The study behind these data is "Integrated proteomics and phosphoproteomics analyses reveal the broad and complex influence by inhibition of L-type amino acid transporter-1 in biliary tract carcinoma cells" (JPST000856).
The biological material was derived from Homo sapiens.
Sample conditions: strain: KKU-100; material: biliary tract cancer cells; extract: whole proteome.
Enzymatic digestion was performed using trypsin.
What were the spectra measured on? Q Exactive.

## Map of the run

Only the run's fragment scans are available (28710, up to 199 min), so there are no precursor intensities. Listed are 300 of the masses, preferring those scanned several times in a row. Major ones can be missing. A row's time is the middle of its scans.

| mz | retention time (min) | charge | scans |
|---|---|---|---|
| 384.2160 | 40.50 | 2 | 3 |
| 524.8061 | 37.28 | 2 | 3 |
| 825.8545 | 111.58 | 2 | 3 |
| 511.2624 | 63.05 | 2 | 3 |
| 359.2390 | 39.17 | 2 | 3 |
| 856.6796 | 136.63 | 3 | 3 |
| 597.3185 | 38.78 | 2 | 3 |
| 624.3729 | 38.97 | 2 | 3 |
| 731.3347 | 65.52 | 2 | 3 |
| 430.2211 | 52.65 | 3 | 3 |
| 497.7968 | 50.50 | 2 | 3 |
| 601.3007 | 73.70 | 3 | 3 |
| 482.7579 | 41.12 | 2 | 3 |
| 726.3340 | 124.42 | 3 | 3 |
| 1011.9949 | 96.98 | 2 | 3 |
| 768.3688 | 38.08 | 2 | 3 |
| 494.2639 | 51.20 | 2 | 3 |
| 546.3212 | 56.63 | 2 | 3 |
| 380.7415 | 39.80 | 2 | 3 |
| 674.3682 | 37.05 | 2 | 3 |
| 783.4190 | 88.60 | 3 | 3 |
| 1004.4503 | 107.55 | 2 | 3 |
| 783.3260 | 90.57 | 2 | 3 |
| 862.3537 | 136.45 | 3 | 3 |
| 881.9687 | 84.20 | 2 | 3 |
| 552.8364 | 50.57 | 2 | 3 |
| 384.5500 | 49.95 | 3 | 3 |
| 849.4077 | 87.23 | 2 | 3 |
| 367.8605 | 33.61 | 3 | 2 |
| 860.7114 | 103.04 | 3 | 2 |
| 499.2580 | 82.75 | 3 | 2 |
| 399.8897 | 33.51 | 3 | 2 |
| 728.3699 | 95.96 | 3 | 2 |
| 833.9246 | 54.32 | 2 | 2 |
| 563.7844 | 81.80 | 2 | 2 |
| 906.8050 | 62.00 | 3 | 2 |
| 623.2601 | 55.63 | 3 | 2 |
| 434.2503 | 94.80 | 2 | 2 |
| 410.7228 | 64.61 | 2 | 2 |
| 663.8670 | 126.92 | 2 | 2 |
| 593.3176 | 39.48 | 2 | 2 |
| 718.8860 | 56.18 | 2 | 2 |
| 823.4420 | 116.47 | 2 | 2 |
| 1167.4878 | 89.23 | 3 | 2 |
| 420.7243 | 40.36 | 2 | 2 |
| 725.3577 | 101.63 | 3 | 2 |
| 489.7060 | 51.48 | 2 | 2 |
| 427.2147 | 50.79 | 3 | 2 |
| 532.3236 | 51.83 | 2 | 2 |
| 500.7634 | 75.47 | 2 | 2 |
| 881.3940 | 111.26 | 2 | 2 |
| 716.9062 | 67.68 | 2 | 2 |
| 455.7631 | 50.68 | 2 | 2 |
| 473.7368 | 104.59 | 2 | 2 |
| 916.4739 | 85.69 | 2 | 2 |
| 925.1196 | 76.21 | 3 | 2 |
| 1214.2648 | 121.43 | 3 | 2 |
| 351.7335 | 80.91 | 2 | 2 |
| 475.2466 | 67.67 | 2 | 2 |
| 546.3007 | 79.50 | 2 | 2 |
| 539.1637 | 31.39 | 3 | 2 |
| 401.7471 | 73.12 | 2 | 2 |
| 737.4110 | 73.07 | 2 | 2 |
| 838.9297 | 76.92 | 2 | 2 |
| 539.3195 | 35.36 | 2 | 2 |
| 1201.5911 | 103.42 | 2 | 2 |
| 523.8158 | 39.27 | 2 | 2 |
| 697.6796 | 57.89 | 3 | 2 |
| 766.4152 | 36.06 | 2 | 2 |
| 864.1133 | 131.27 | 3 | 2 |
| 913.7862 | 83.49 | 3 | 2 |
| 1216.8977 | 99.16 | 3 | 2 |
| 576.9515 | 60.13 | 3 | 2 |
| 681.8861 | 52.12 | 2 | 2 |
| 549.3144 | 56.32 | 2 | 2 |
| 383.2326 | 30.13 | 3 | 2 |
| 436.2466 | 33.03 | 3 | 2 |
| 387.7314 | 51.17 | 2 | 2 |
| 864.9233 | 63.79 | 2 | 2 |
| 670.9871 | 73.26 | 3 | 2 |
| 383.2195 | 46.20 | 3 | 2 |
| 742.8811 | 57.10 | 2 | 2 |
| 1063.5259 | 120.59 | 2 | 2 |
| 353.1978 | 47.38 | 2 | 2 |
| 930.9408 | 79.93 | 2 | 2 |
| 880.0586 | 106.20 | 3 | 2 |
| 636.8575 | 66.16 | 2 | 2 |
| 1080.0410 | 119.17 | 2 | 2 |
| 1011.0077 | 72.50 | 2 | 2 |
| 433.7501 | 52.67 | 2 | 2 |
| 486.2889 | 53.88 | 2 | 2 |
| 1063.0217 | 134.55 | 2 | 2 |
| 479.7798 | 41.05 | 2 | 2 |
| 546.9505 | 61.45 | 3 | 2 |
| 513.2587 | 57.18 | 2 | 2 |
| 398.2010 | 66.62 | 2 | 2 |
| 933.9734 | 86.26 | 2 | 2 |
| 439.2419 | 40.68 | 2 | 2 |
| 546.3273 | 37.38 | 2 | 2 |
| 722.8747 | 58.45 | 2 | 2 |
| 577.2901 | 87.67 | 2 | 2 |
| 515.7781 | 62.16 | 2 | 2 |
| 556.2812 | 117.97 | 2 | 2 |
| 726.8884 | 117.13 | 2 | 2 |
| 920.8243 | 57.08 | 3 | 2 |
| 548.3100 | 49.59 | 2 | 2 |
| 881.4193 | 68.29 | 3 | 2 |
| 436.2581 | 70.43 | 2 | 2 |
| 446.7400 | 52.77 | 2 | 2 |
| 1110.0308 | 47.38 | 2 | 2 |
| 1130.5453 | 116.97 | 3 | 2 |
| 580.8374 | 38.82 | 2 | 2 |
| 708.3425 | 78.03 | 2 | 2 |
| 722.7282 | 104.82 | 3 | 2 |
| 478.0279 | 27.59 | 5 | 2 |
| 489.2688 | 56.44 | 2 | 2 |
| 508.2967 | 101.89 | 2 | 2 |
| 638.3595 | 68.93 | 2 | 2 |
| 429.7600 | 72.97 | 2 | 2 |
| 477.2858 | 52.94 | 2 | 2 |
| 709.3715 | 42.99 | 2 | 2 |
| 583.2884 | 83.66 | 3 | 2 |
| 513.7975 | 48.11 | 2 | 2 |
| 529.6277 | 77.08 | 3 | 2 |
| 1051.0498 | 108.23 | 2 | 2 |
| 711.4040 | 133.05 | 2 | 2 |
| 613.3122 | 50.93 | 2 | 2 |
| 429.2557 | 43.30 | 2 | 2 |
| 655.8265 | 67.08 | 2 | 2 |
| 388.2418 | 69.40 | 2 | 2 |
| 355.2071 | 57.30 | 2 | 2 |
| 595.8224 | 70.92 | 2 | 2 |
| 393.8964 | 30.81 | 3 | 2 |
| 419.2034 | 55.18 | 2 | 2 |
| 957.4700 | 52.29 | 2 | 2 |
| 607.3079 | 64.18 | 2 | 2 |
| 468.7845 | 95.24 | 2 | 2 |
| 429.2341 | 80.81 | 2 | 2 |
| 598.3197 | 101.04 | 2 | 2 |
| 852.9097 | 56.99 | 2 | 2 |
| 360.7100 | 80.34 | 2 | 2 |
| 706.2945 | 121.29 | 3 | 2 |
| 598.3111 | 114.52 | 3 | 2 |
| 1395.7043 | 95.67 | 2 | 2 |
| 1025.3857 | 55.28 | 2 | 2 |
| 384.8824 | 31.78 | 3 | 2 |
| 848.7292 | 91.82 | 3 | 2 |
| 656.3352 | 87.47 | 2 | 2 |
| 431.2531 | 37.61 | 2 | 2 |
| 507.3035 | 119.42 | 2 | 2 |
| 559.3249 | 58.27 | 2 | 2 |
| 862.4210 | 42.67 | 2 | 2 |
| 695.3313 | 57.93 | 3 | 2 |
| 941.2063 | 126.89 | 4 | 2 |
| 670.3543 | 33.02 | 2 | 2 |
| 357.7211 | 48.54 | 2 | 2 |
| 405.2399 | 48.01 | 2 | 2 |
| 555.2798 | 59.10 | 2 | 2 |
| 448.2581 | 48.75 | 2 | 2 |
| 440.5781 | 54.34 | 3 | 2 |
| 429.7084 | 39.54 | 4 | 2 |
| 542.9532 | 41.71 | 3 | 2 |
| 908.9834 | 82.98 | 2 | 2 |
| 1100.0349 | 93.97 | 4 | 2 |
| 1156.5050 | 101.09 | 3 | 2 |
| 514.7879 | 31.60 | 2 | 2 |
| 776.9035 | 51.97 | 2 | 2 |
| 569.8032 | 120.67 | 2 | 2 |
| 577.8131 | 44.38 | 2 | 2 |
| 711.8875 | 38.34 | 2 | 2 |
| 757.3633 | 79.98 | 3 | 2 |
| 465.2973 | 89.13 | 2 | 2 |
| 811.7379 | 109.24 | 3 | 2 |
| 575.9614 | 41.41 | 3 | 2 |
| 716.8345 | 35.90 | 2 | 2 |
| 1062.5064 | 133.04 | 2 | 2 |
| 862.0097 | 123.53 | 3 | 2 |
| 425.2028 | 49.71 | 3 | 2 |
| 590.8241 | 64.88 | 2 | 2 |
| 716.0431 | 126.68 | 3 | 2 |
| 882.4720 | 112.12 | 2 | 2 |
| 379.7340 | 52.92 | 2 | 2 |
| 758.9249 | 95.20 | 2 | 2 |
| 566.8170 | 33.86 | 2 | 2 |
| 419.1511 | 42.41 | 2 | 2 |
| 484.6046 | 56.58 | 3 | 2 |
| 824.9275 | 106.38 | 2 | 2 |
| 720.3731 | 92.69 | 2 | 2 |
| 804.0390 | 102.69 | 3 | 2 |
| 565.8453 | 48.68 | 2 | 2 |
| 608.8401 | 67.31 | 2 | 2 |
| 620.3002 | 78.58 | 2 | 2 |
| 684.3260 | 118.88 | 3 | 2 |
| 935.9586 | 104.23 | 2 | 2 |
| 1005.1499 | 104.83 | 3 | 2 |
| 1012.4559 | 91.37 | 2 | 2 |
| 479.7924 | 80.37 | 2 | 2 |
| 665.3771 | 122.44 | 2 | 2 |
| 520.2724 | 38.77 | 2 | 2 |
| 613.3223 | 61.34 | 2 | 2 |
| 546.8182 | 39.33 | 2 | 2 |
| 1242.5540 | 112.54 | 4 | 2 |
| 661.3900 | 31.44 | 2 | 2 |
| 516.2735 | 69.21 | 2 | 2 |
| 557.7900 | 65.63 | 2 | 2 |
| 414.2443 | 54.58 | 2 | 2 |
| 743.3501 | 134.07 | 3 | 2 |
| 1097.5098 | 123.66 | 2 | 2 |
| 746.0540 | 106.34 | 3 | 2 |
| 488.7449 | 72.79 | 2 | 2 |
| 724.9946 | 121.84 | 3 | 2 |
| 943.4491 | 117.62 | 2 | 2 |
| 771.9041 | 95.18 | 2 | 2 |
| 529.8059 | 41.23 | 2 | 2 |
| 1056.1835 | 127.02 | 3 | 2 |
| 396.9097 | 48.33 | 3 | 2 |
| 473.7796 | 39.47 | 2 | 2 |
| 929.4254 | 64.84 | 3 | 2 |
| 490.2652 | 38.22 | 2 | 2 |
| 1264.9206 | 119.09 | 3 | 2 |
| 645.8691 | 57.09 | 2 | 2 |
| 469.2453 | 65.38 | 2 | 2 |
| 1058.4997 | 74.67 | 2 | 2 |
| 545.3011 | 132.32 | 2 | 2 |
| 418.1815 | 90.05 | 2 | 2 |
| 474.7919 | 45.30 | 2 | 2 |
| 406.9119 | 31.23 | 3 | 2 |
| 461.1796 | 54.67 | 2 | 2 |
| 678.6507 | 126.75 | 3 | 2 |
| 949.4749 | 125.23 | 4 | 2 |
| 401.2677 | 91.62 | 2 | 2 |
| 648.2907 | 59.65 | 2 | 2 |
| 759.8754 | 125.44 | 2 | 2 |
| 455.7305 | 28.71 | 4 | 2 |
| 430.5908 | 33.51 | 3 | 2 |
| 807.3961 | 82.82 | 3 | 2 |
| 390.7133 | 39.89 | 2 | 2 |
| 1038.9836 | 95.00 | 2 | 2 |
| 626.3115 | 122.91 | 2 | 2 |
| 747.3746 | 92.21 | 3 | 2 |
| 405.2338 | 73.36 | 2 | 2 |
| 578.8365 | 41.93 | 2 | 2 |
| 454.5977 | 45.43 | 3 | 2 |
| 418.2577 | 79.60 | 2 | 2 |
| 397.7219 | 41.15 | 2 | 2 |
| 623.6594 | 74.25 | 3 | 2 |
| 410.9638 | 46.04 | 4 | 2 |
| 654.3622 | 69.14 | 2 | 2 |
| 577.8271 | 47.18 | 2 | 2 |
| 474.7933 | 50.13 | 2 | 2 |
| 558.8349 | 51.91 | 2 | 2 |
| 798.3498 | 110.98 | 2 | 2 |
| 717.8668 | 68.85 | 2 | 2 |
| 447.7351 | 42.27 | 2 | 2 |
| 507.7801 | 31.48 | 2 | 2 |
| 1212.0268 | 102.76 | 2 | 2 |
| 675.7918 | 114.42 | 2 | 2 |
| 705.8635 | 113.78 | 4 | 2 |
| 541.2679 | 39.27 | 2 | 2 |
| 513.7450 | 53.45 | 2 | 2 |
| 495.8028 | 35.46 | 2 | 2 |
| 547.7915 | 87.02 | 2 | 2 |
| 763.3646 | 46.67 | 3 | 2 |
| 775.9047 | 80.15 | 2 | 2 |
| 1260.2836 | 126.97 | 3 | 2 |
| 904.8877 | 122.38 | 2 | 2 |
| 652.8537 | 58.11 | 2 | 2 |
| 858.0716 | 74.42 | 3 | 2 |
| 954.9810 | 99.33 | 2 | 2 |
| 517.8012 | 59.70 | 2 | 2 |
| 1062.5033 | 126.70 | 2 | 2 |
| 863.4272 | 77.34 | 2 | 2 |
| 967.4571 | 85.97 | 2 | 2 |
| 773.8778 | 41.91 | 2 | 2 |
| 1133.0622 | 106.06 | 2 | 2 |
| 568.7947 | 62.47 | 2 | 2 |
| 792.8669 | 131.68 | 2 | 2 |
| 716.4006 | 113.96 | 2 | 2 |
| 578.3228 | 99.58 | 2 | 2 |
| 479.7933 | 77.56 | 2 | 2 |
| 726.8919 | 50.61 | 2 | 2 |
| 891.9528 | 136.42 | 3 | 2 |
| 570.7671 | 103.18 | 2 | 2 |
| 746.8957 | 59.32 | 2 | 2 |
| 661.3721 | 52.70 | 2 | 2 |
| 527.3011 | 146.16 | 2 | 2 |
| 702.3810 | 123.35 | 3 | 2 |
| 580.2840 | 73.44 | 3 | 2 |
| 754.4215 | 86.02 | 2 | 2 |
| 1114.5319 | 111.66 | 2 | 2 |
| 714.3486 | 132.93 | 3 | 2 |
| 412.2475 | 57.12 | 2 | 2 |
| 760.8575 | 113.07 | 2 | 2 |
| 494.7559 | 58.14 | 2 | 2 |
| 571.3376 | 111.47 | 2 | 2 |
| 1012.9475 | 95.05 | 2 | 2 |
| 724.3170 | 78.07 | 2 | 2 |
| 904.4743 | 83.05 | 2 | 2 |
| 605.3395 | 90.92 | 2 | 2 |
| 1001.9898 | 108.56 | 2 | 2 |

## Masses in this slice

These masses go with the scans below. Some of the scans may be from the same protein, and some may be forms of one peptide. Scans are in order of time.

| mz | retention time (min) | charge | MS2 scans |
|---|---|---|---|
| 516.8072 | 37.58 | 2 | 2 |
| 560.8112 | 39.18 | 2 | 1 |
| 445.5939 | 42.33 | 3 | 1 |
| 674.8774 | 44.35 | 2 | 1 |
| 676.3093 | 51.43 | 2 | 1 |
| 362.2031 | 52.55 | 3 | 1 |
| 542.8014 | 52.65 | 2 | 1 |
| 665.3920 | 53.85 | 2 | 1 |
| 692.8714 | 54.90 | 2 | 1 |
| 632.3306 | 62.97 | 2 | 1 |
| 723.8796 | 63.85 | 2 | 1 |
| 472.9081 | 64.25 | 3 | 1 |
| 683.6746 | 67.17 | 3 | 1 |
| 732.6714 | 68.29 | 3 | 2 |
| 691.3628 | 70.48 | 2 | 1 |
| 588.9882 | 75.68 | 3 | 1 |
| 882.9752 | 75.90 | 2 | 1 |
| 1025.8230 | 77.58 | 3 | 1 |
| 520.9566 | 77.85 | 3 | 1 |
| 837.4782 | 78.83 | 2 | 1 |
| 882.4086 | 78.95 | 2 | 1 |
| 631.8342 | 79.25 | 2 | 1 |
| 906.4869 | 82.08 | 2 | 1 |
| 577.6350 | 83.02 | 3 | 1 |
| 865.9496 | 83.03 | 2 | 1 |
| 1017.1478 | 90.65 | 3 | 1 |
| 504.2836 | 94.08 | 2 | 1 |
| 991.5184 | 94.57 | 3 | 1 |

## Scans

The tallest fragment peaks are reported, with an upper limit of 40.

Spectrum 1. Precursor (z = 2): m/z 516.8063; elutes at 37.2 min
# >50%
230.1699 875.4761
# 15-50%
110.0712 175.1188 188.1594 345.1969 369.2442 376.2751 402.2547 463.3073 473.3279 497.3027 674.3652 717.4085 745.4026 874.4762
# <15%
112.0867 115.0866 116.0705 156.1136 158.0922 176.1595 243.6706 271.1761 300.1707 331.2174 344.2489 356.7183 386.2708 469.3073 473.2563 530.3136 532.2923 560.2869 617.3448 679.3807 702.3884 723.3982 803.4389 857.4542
Fragment assignments:
112.0867: R-NH3 immonium
158.0922: y1-NH3
175.1188: y1
230.1699: cleaved tag
271.1761: y2-NH3
331.2174: b1
402.2547: b2
530.3136: b3
617.3448: b4
674.3652: b5
702.3884: y7
717.4085: a6
745.4026: b6
Interpretation: [TMT6plex]-TAQSGALR (probable)

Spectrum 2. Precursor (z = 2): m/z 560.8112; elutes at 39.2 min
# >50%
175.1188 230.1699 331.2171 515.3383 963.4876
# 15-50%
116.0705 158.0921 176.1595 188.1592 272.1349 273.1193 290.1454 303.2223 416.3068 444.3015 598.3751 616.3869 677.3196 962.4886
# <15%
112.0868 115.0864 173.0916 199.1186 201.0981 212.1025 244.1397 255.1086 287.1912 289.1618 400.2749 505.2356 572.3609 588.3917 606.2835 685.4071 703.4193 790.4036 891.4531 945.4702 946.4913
Fragment assignments:
112.0868: R-NH3 immonium
158.0921: y1-NH3
173.0916: int. AT
175.1188: y1
230.1699: cleaved tag
272.1349: y2-H2O
273.1193: y2-NH3
290.1454: y2
303.2223: a1
331.2171: b1
416.3068: a2
444.3015: b2
505.2356: y4
515.3383: b3
588.3917: a4
598.3751: b4-H2O
606.2835: y5
616.3869: b4
677.3196: y6
685.4071: b5-H2O
703.4193: b5
790.4036: y7
Interpretation: [TMT6plex]-TIATSQN[Deamidated]R (probable); [TMT6plex]-TIATSQ[Deamidated]NR (unlikely)

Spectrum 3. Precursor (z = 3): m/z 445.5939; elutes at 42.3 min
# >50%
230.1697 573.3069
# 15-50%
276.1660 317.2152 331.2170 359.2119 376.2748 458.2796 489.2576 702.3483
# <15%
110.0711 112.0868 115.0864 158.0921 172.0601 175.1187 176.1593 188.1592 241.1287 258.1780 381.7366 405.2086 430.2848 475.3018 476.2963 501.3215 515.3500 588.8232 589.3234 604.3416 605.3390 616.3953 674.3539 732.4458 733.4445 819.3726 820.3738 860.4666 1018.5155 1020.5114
Fragment assignments:
112.0868: R-NH3 immonium
230.1697: cleaved tag
258.1780: y2-NH3²⁺
317.2152: y3²⁺
331.2170: a1
359.2119: b1
376.2748: y1
381.7366: y4²⁺
430.2848: a2
458.2796: b2
515.3500: y2-NH3
573.3069: b3
616.3953: y3-NH3
674.3539: a4
702.3483: b4
860.4666: y5-NH3
Interpretation: [TMT6plex]-EVDETRK[TMT6plex] (confident)

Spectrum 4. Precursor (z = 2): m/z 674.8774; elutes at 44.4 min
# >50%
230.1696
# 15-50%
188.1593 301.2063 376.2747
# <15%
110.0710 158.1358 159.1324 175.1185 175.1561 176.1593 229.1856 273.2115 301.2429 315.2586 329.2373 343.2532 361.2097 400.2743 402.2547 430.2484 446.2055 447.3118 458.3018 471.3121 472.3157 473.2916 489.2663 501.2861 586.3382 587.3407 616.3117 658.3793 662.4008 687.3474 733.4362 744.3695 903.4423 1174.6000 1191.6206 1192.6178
Fragment assignments:
230.1696: cleaved tag
273.2115: a1
301.2063: b1
376.2747: y1
402.2547: a2
430.2484: b2
447.3118: y2
473.2916: a3
501.2861: b3
616.3117: b4
662.4008: y5
687.3474: b5
733.4362: y6
744.3695: b6
Interpretation: [TMT6plex]-AEADAGGTAK[TMT6plex] (confident)

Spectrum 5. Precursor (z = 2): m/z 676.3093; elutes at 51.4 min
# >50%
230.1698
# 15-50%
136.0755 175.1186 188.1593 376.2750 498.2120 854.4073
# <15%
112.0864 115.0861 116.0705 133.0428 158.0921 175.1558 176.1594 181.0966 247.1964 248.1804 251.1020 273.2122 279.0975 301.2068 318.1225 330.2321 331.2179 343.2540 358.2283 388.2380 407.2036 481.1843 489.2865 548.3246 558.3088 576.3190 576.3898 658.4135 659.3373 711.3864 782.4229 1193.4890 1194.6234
Fragment assignments:
112.0864: R-NH3 immonium
133.0428: C(cam) immonium
136.0755: Y immonium
158.0921: y1-NH3
175.1186: y1
230.1698: cleaved tag
251.1020: int. SY
273.2122: a1
279.0975: int. YD
301.2068: b1
318.1225: y2-NH3
388.2380: b2
481.1843: y3-NH3
489.2865: b3
498.2120: y3
548.3246: a4
558.3088: b4-H2O
576.3190: b4
854.4073: b6
Interpretation: [TMT6plex]-ASTSYDYC[Carbamidomethyl]R (confident)

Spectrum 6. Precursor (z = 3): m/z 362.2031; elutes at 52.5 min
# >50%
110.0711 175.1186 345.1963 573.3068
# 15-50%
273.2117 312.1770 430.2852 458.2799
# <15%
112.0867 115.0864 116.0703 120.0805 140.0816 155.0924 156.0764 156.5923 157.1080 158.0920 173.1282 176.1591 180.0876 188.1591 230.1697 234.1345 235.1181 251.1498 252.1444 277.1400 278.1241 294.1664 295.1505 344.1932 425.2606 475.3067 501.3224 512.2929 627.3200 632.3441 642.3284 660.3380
Fragment assignments:
110.0711: H immonium
112.0867: R-NH3 immonium
156.5923: y2²⁺
157.1080: y1-H2O
158.0920: y1-NH3
175.1186: y1
230.1697: cleaved tag
251.1498: int. LH
294.1664: y2-H2O
295.1505: y2-NH3
312.1770: y2
345.1963: b1
425.2606: y3
430.2852: a2
458.2799: b2
512.2929: y4
573.3068: b3
627.3200: y5
632.3441: a4
642.3284: b4-H2O
660.3380: b4
Interpretation: [TMT6plex]-DLDSLHR (confident)

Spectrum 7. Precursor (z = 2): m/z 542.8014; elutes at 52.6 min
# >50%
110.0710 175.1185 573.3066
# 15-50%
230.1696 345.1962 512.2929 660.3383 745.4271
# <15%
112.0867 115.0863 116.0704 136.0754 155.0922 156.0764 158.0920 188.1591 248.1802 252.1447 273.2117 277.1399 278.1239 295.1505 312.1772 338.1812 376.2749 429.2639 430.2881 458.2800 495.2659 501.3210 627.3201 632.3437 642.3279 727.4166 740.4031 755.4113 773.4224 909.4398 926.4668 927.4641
The same neutral mass as scan 6, at another charge and at about the same time. The peaks in common include that scan's b1, b2, b3, b4, y1, y2, y4 and y5.
Fragment assignments:
110.0710: H immonium
112.0867: R-NH3 immonium
158.0920: y1-NH3
175.1185: y1
230.1696: cleaved tag
295.1505: y2-NH3
312.1772: y2
338.1812: int. SLH
345.1962: b1
430.2881: a2
458.2800: b2
495.2659: y4-NH3
512.2929: y4
573.3066: b3
627.3201: y5
632.3437: a4
642.3279: b4-H2O
660.3383: b4
740.4031: y6
745.4271: a5
755.4113: b5-H2O
773.4224: b5
Interpretation: [TMT6plex]-DLDSLHR (confident)

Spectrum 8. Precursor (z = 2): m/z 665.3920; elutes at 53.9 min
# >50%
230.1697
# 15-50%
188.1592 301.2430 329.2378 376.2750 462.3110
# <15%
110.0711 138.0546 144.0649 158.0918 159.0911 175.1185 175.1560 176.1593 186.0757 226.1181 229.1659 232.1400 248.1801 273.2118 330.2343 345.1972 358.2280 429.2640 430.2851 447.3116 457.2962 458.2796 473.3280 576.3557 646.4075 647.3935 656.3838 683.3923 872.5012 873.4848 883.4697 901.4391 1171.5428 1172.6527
Fragment assignments:
230.1697: cleaved tag
301.2430: a1
329.2378: b1
376.2750: y1
430.2851: y2-NH3
447.3116: y2
457.2962: b2
576.3557: y3
647.3935: y4
656.3838: parent-H2O²⁺
683.3923: b4
873.4848: y6
883.4697: b6
Interpretation: [TMT6plex]-VQPEAQ[Deamidated]AK[TMT6plex] (confident)

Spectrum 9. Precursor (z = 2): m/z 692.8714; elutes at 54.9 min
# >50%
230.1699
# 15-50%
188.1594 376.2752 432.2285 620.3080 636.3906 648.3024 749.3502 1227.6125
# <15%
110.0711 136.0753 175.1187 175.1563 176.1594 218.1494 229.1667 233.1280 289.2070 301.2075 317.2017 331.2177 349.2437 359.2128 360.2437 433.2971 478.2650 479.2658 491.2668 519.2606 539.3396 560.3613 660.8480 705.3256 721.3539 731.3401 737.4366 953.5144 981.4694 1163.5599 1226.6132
Fragment assignments:
136.0753: Y immonium
230.1699: cleaved tag
289.2070: a1
317.2017: b1
376.2752: y1
432.2285: b2
491.2668: a3
519.2606: b3
539.3396: y2
620.3080: a4
636.3906: y3
648.3024: b4
721.3539: a5
731.3401: b5-H2O
737.4366: y4
749.3502: b5
953.5144: y6
Interpretation: [TMT6plex]-SDSETPYK[TMT6plex] (confident)

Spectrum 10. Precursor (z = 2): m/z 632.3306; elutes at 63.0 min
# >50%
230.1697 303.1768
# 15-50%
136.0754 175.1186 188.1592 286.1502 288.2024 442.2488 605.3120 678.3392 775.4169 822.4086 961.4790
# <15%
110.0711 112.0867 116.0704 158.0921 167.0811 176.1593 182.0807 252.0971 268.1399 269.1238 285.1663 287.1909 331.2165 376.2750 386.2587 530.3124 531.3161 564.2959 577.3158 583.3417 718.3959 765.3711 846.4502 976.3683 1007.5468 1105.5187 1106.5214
Fragment assignments:
112.0867: R-NH3 immonium
136.0754: Y immonium
158.0921: y1-NH3
175.1186: y1
230.1697: cleaved tag
285.1663: y2-H2O
286.1502: y2-NH3
303.1768: y2
442.2488: b2
577.3158: a3
605.3120: b3
718.3959: b4
775.4169: b5
822.4086: y7
846.4502: b6
961.4790: b7
Interpretation: [TMT6plex]-PDYLGADQR (confident)

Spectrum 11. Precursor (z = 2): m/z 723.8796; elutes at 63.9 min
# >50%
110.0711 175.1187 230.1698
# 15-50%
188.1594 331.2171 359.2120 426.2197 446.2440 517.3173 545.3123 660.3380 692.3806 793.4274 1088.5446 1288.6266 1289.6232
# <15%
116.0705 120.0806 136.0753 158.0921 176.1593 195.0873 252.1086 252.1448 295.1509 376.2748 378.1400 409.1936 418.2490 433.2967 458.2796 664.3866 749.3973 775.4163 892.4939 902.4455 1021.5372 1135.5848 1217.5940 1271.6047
Fragment assignments:
110.0711: H immonium
120.0806: F immonium
158.0921: y1-NH3
175.1187: y1
195.0873: int. GH
230.1698: cleaved tag
252.1086: int. GGH
295.1509: y2-NH3
331.2171: a1
359.2120: b1
409.1936: y4-NH3
418.2490: a2
426.2197: y4
446.2440: b2
517.3173: a3
545.3123: b3
664.3866: a4
692.3806: b4
775.4163: b5-H2O
793.4274: b5
892.4939: b6
902.4455: y8
1021.5372: b7
1088.5446: y10
1135.5848: b9
Interpretation: [TMT6plex]-ESVFTVEGGHR (confident)

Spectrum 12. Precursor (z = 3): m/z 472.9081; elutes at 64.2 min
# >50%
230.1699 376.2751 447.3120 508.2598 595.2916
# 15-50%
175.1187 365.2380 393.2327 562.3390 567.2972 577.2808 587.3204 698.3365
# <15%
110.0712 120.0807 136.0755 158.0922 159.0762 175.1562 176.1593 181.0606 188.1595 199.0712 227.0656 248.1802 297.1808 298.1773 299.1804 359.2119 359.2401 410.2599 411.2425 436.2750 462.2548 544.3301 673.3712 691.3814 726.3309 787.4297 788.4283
Fragment assignments:
136.0755: Y immonium
230.1699: cleaved tag
365.2380: a1
376.2751: y1
393.2327: b1
447.3120: y2
508.2598: b2
544.3301: y3-H2O
562.3390: y3
567.2972: a3
577.2808: b3-H2O
595.2916: b3
673.3712: y4-H2O
691.3814: y4
698.3365: a4
726.3309: b4
Interpretation: [TMT6plex]-YN[Deamidated]SMEDAK[TMT6plex] (confident)

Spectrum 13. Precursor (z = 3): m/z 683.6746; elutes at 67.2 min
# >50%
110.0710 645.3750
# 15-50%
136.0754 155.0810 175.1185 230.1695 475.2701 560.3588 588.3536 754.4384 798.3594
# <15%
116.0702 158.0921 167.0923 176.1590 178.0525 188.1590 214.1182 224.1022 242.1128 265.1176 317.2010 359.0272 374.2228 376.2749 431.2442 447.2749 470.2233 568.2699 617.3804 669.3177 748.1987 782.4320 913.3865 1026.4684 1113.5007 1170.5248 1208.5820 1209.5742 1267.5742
Fragment assignments:
110.0710: H immonium
136.0754: Y immonium
155.0810: int. PG
158.0921: y1-NH3
175.1185: y1
224.1022: int. PGS-H2O
230.1695: cleaved tag
242.1128: int. PGS
265.1176: int. TY
317.2010: b1
374.2228: b2
431.2442: b7-H2O²⁺
447.2749: a3
470.2233: int. PGSLD
475.2701: b3
560.3588: a4
568.2699: y4
588.3536: b4
617.3804: a5
645.3750: b5
669.3177: y5
754.4384: a6
782.4320: b6
798.3594: y6
913.3865: y7
1026.4684: y8
1113.5007: y9
1170.5248: y10
1267.5742: y11
Interpretation: [TMT6plex]-SGTLGHPGSLDETTYER (confident)

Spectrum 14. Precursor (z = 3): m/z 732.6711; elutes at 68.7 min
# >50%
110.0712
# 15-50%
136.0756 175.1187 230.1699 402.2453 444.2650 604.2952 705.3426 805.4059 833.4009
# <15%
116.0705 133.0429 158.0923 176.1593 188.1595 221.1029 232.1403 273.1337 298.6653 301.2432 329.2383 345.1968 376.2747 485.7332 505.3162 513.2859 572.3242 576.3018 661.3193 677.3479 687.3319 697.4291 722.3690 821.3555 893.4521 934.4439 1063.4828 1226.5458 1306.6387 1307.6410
Fragment assignments:
110.0712: H immonium
133.0429: C(cam) immonium
136.0756: Y immonium
158.0923: y1-NH3
175.1187: y1
230.1699: cleaved tag
301.2432: a1
329.2383: b1
402.2453: y3
444.2650: b2
485.7332: b6²⁺
576.3018: a3
604.2952: b3
661.3193: y6
677.3479: a4
687.3319: b4-H2O
705.3426: b4
805.4059: a5
821.3555: y7
833.4009: b5
934.4439: y8
1063.4828: y9
1226.5458: y10
Interpretation: [TMT6plex]-VDC[Carbamidomethyl]TQHYELC[Carbamidomethyl]SGN[Deamidated]QVR (probable)

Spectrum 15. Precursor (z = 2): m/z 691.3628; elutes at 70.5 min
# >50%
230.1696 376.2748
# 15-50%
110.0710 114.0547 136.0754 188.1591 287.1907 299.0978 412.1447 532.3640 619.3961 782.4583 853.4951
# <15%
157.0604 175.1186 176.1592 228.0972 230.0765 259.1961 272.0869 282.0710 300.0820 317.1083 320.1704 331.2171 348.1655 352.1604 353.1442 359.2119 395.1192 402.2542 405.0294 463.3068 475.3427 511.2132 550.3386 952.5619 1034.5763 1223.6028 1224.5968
Fragment assignments: no ion series assigned
Interpretation: none found

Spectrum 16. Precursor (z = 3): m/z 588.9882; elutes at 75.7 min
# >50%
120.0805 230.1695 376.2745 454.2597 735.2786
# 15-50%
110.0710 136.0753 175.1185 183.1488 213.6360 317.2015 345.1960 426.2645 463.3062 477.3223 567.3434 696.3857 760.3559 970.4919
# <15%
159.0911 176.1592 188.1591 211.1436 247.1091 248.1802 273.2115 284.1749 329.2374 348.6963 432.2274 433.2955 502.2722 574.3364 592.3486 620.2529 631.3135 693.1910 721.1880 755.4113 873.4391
Fragment assignments:
110.0710: H immonium
175.1185: y1
230.1695: cleaved tag
284.1749: b3²⁺
317.2015: b1
348.6963: b4²⁺
426.2645: a2
454.2597: b2
502.2722: y4
567.3434: b3
631.3135: y5
696.3857: b4
760.3559: y6
873.4391: y7
970.4919: y8
Interpretation: [TMT6plex]-SHLEVPLEENVNR (confident)

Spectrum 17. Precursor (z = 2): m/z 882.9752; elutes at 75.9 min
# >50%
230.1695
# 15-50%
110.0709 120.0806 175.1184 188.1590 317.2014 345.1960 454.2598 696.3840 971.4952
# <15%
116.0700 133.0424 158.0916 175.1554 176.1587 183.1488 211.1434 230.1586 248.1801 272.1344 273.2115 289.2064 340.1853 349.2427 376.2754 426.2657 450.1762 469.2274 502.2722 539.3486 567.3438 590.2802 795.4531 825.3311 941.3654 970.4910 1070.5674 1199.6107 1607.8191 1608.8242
The same neutral mass as scan 16, in a different charge state and at about the same time. Recurring here: that scan's b1, b2, b3, b4, y1, y4 and y8.
Fragment assignments:
110.0709: H immonium
158.0916: y1-NH3
175.1184: y1
230.1695: cleaved tag
272.1344: y2-NH3
289.2064: a1
317.2014: b1
340.1853: int. PLE
426.2657: a2
454.2598: b2
469.2274: int. PLEE
502.2722: y4
539.3486: a3
567.3438: b3
696.3840: b4
795.4531: b5
970.4910: y8
Interpretation: [TMT6plex]-SHLEVPLEENVNR (confident)

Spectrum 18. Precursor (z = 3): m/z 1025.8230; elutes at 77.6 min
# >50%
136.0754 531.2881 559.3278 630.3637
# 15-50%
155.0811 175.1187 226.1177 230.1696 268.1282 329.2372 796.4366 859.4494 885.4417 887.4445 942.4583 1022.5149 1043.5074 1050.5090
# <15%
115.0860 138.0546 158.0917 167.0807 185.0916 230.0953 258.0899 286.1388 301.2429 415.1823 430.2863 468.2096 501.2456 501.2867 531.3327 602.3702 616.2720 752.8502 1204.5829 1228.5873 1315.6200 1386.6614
Fragment assignments:
136.0754: Y immonium
155.0811: int. PG
158.0917: y1-NH3
167.0807: int. PS-H2O
175.1187: y1
185.0916: int. PS
226.1177: int. PQ
230.0953: int. PC[Carbamidomethyl]-CO
230.1696: cleaved tag
258.0899: int. PC[Carbamidomethyl]
268.1282: int. PST-H2O
286.1388: int. PST
301.2429: a1
329.2372: b1
415.1823: int. PSTE
430.2863: b2
531.2881: y5
531.3327: a3
559.3278: b3
602.3702: a4
630.3637: b4
859.4494: a6
885.4417: y8
887.4445: b6
942.4583: y9
1022.5149: a7
1043.5074: y10
1050.5090: b7
1204.5829: b9
1228.5873: y12
1315.6200: y13
1386.6614: y14
Interpretation: [TMT6plex]-VTEAPC[Carbamidomethyl]YPGAPSTEASGQTGPQEPTSAR (confident)

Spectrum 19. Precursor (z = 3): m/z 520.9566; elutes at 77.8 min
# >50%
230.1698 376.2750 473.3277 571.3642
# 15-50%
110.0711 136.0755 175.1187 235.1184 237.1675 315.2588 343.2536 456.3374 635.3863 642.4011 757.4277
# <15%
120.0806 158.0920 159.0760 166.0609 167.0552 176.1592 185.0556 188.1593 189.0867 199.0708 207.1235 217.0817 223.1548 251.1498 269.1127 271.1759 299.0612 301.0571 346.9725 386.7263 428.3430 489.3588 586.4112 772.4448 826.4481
Fragment assignments:
189.0867: int. SE-CO
199.0708: int. SE-H2O
217.0817: int. SE
230.1698: cleaved tag
237.1675: y2²⁺
315.2588: a1
343.2536: b1
376.2750: y1
428.3430: a2
456.3374: b2
473.3277: y2
571.3642: b3
642.4011: b4
757.4277: b5
826.4481: b6-H2O
Interpretation: [TMT6plex]-IIN[Deamidated]ADSEDPK[TMT6plex] (confident)

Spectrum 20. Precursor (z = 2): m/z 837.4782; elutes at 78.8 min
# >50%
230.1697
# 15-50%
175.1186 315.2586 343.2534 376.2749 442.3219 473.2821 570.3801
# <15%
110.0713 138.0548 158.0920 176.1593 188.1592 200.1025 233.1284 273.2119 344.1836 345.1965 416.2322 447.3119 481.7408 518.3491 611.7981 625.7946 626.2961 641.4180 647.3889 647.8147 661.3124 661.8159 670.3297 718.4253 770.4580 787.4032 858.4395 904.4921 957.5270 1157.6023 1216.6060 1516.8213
Fragment assignments:
230.1697: cleaved tag
315.2586: a1
343.2534: b1
376.2749: y1
442.3219: b2
447.3119: y2
518.3491: y3
570.3801: b3
641.4180: b4
647.3889: y4
718.4253: y5
770.4580: b5
904.4921: y7
Interpretation: [TMT6plex]-IVQAEGEAEAAK[TMT6plex] (confident)

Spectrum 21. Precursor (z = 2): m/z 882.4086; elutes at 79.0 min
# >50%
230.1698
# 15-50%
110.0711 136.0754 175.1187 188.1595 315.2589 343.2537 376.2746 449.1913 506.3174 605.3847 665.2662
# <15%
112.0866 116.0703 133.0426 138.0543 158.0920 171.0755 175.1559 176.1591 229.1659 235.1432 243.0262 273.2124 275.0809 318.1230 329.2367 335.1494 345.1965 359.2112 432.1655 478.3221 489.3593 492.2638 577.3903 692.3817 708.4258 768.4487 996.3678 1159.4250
Fragment assignments:
112.0866: R-NH3 immonium
133.0426: C(cam) immonium
136.0754: Y immonium
158.0920: y1-NH3
175.1187: y1
230.1698: cleaved tag
275.0809: int. NC[Carbamidomethyl]
315.2589: a1
318.1230: y2-NH3
335.1494: y2
343.2537: b1
432.1655: y3-NH3
449.1913: y3
478.3221: a2
506.3174: b2
577.3903: a3
605.3847: b3
665.2662: y5
768.4487: b4
996.3678: y8
1159.4250: y9
Interpretation: [TMT6plex]-LYVYN[Deamidated]TDTDNC[Carbamidomethyl]R (likely)

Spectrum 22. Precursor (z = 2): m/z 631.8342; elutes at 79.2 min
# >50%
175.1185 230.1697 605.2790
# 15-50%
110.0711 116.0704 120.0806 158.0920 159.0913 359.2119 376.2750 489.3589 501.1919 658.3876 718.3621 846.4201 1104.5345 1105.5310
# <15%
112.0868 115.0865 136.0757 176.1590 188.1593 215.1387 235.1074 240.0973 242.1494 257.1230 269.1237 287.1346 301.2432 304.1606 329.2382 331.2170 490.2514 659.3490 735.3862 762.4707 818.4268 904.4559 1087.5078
Fragment assignments:
112.0868: R-NH3 immonium
158.0920: y1-NH3
175.1185: y1
230.1697: cleaved tag
242.1494: int. LQ
287.1346: y2-NH3
304.1606: y2
331.2170: a1
359.2119: b1
490.2514: b2
605.2790: b3
658.3876: y5
718.3621: b4
818.4268: a5
846.4201: b5
904.4559: y7
Interpretation: [TMT6plex]-EMDLQIER (confident)

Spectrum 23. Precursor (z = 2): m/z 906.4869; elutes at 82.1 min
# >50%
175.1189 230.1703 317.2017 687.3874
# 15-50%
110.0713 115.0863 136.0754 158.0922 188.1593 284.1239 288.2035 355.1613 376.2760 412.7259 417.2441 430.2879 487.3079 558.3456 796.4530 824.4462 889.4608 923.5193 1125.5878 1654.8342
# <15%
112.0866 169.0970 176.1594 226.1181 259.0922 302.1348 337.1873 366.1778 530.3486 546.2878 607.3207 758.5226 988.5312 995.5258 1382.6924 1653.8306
Fragment assignments:
110.0713: H immonium
112.0866: R-NH3 immonium
158.0922: y1-NH3
175.1189: y1
230.1703: cleaved tag
259.0922: int. EE
288.2035: y2
317.2017: b1
366.1778: int. EHV
417.2441: y3
430.2879: b2
487.3079: b3
530.3486: a4
546.2878: y4
558.3456: b4
687.3874: b5
796.4530: a6
824.4462: b6
889.4608: y7
923.5193: b7
988.5312: y8
1125.5878: y9
1382.6924: y12
Interpretation: [TMT6plex]-SLGAEHVITEEELR (confident)

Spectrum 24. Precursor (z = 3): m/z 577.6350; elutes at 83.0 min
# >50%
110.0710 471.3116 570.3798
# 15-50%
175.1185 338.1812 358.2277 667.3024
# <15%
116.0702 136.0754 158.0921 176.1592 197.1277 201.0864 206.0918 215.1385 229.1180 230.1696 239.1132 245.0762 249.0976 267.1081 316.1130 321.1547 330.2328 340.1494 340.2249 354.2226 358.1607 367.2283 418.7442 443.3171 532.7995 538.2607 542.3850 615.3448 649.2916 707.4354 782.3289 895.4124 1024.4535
Fragment assignments:
110.0710: H immonium
136.0754: Y immonium
158.0921: y1-NH3
175.1185: y1
201.0864: int. EA
229.1180: int. LD
230.1696: cleaved tag
239.1132: int. HE-CO
245.0762: int. DE
249.0976: int. HE-H2O
267.1081: int. HE
316.1130: int. DEA
321.1547: y2-NH3
330.2328: a1
338.1812: y2
340.1494: int. ELD-H2O
354.2226: b4²⁺
358.1607: int. ELD
358.2277: b1
418.7442: b5²⁺
443.3171: a2
471.3116: b2
532.7995: b7²⁺
538.2607: y4
542.3850: a3
570.3798: b3
649.2916: y5-H2O
667.3024: y5
707.4354: b4
782.3289: y6
895.4124: y7
1024.4535: y8
Interpretation: [TMT6plex]-QLVHELDEAEYR (confident)

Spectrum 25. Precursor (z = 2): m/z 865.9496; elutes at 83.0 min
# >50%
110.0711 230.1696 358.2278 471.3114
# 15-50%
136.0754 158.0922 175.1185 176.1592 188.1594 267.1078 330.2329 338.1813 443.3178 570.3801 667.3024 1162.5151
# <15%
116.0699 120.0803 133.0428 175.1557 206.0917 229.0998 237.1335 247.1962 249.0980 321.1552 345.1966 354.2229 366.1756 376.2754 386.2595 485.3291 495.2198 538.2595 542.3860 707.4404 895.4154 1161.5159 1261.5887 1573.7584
The same neutral mass as scan 24, in a different charge state and at about the same time. The peaks in common include scan 24's b2, b3, b4, y1, y2, y4, y5 and y7.
Fragment assignments:
110.0711: H immonium
136.0754: Y immonium
158.0922: y1-NH3
175.1185: y1
230.1696: cleaved tag
237.1335: int. VH
249.0980: int. HE-H2O
267.1078: int. HE
321.1552: y2-NH3
330.2329: a1
338.1813: y2
358.2278: b1
366.1756: int. VHE
443.3178: a2
471.3114: b2
495.2198: int. HELD
538.2595: y4
542.3860: a3
570.3801: b3
667.3024: y5
707.4404: b4
895.4154: y7
1161.5159: y9
Interpretation: [TMT6plex]-QLVHELDEAEYR (confident)

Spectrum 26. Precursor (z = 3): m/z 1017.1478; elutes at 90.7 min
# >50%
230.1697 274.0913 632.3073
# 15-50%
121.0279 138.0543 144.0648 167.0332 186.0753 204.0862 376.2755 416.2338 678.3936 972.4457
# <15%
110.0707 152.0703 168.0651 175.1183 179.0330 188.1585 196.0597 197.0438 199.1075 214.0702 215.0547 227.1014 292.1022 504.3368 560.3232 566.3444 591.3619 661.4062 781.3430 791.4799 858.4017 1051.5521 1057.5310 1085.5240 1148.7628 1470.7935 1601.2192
Fragment assignments:
138.0543: oxonium HexNAc fragment
144.0648: oxonium HexNAc fragment
168.0651: oxonium HexNAc-2H2O
186.0753: oxonium HexNAc-H2O
199.1075: int. PE-CO
204.0862: oxonium HexNAc
227.1014: int. PE
230.1697: cleaved tag
274.0913: oxonium NeuAc-H2O
292.1022: oxonium NeuAc
376.2755: y1
416.2338: b2
504.3368: y2
591.3619: y3
632.3073: b4
678.3936: y4
791.4799: y5
858.4017: b6
972.4457: b7
1051.5521: Y0²⁺
1057.5310: a8
1085.5240: b8
1470.7935: y11
Interpretation: [TMT6plex]-ADTDPENLPEISSQK[TMT6plex] + O-linked sugar of composition HexNAc1Hex1NeuAc2 (+947.323 Da) (site open) (probable)

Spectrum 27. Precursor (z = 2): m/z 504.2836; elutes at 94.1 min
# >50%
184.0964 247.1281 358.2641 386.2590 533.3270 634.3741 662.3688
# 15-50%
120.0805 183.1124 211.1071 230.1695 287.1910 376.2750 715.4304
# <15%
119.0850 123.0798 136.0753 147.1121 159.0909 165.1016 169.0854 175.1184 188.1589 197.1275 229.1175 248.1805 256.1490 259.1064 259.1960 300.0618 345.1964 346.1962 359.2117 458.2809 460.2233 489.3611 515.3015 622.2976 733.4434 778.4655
Fragment assignments: no ion series assigned
Interpretation: unassigned

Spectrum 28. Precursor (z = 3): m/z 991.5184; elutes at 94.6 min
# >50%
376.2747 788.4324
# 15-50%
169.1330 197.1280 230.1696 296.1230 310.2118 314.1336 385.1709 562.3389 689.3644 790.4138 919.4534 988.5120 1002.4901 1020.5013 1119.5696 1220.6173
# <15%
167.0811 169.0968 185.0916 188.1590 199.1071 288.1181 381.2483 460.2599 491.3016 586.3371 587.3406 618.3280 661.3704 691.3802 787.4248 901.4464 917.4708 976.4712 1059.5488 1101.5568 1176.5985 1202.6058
Fragment assignments:
167.0811: int. PS-H2O
169.0968: int. AP
169.1330: int. PV-CO
185.0916: int. PS
197.1280: int. PV
199.1071: int. TP
230.1696: cleaved tag
288.1181: int. ETG
296.1230: int. PSE-H2O
310.2118: int. PVL
314.1336: int. PSE
376.2747: y1
381.2483: int. APVL
385.1709: int. PSEA
460.2599: b2
491.3016: y2
562.3389: y3
618.3280: b4
661.3704: a5
689.3644: b5
691.3802: y4
788.4324: y5
790.4138: b6
901.4464: b7-H2O
917.4708: y6
919.4534: b7
988.5120: y7
1002.4901: b8-H2O
1020.5013: b8
1059.5488: y8
1101.5568: b9-H2O
1119.5696: b9
1202.6058: b10-H2O
1220.6173: b10
Interpretation: [TMT6plex]-TETGATETVTPSEAPVLAAEPEADK[TMT6plex] (confident)

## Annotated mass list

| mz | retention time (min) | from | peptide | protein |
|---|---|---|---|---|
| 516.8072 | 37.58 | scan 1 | [TMT6plex]-TAQSGALR | TXLNA |
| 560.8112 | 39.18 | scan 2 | [TMT6plex]-TIATSQN[Deamidated]R (site uncertain) | PHB2 |
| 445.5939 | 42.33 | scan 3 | [TMT6plex]-EVDETRK[TMT6plex] | PFDN2 |
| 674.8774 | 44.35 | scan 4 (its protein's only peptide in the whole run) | [TMT6plex]-AEADAGGTAK[TMT6plex] | ITPK1 (rests on one peptide) |
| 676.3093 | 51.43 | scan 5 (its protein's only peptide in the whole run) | [TMT6plex]-ASTSYDYC[Carbamidomethyl]R | BST2 (rests on one peptide) |
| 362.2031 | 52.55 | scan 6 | [TMT6plex]-DLDSLHR | TXNDC5 |
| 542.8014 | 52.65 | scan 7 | [TMT6plex]-DLDSLHR | TXNDC5 |
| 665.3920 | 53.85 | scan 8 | [TMT6plex]-VQPEAQ[Deamidated]AK[TMT6plex] | PSME1 |
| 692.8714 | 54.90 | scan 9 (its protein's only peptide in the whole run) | [TMT6plex]-SDSETPYK[TMT6plex] | COX18 (rests on one peptide) |
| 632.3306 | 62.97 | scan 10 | [TMT6plex]-PDYLGADQR | PSMC2 |
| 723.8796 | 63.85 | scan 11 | [TMT6plex]-ESVFTVEGGHR | PHB2 |
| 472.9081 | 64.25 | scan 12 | [TMT6plex]-YN[Deamidated]SMEDAK[TMT6plex] | TXNDC5 |
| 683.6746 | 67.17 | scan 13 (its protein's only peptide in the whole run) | [TMT6plex]-SGTLGHPGSLDETTYER | FXN (rests on one peptide) |
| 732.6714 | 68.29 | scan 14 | [TMT6plex]-VDC[Carbamidomethyl]TQHYELC[Carbamidomethyl]SGN[Deamidated]QVR | TXNDC5 |
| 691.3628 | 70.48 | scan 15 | unknown | - |
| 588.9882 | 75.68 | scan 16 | [TMT6plex]-SHLEVPLEENVNR | CCDC124 |
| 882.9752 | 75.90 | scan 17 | [TMT6plex]-SHLEVPLEENVNR | CCDC124 |
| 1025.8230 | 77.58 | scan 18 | [TMT6plex]-VTEAPC[Carbamidomethyl]YPGAPSTEASGQTGPQEPTSAR | TXLNA |
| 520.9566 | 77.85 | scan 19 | [TMT6plex]-IIN[Deamidated]ADSEDPK[TMT6plex] | PSMC2 |
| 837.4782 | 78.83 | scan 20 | [TMT6plex]-IVQAEGEAEAAK[TMT6plex] | PHB2 |
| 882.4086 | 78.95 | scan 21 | [TMT6plex]-LYVYN[Deamidated]TDTDNC[Carbamidomethyl]R (uncertain) | GORASP2, if the peptide is right |
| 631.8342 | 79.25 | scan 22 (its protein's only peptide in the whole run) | [TMT6plex]-EMDLQIER | PPM1H (rests on one peptide) |
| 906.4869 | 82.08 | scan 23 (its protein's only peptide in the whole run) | [TMT6plex]-SLGAEHVITEEELR | MECR (rests on one peptide) |
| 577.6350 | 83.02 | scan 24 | [TMT6plex]-QLVHELDEAEYR | PSME1 |
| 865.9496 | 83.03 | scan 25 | [TMT6plex]-QLVHELDEAEYR | PSME1 |
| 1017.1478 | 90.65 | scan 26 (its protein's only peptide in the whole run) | [TMT6plex]-ADTDPENLPEISSQK[TMT6plex] + O-linked sugar of composition HexNAc1Hex1NeuAc2 (+947.323 Da) (site open) | MAN1B1 (rests on one peptide) |
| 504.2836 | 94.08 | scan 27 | unknown | - |
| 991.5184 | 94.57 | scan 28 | [TMT6plex]-TETGATETVTPSEAPVLAAEPEADK[TMT6plex] | TXNDC5 |

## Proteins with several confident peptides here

- Scans 1 and 18: 2 peptides of Alpha-taxilin (TXLNA, P40222). These scans cover residues 62-69 and 518-545 of its 546 residues.
- Scans 2, 11 and 20: 3 peptides of Prohibitin-2 (PHB2, Q99623). These scans cover residues 38-48, 225-236 and 263-270 of its 299 residues.
- Scans 6, 7, 12, 14 and 28: 4 peptides of Thioredoxin domain-containing protein 5 (TXNDC5, Q8NBS9). These scans cover residues 106-113, 245-260, 297-321 and 416-422 of its 432 residues.
- Scans 8, 24 and 25: 2 peptides of Proteasome activator complex subunit 1 (PSME1, Q06323). These scans cover residues 6-13 and 199-210 of its 249 residues.
- Scans 10 and 19: 2 peptides of 26S proteasome regulatory subunit 7 (PSMC2, P35998). These scans cover residues 2-10 and 101-110 of its 433 residues.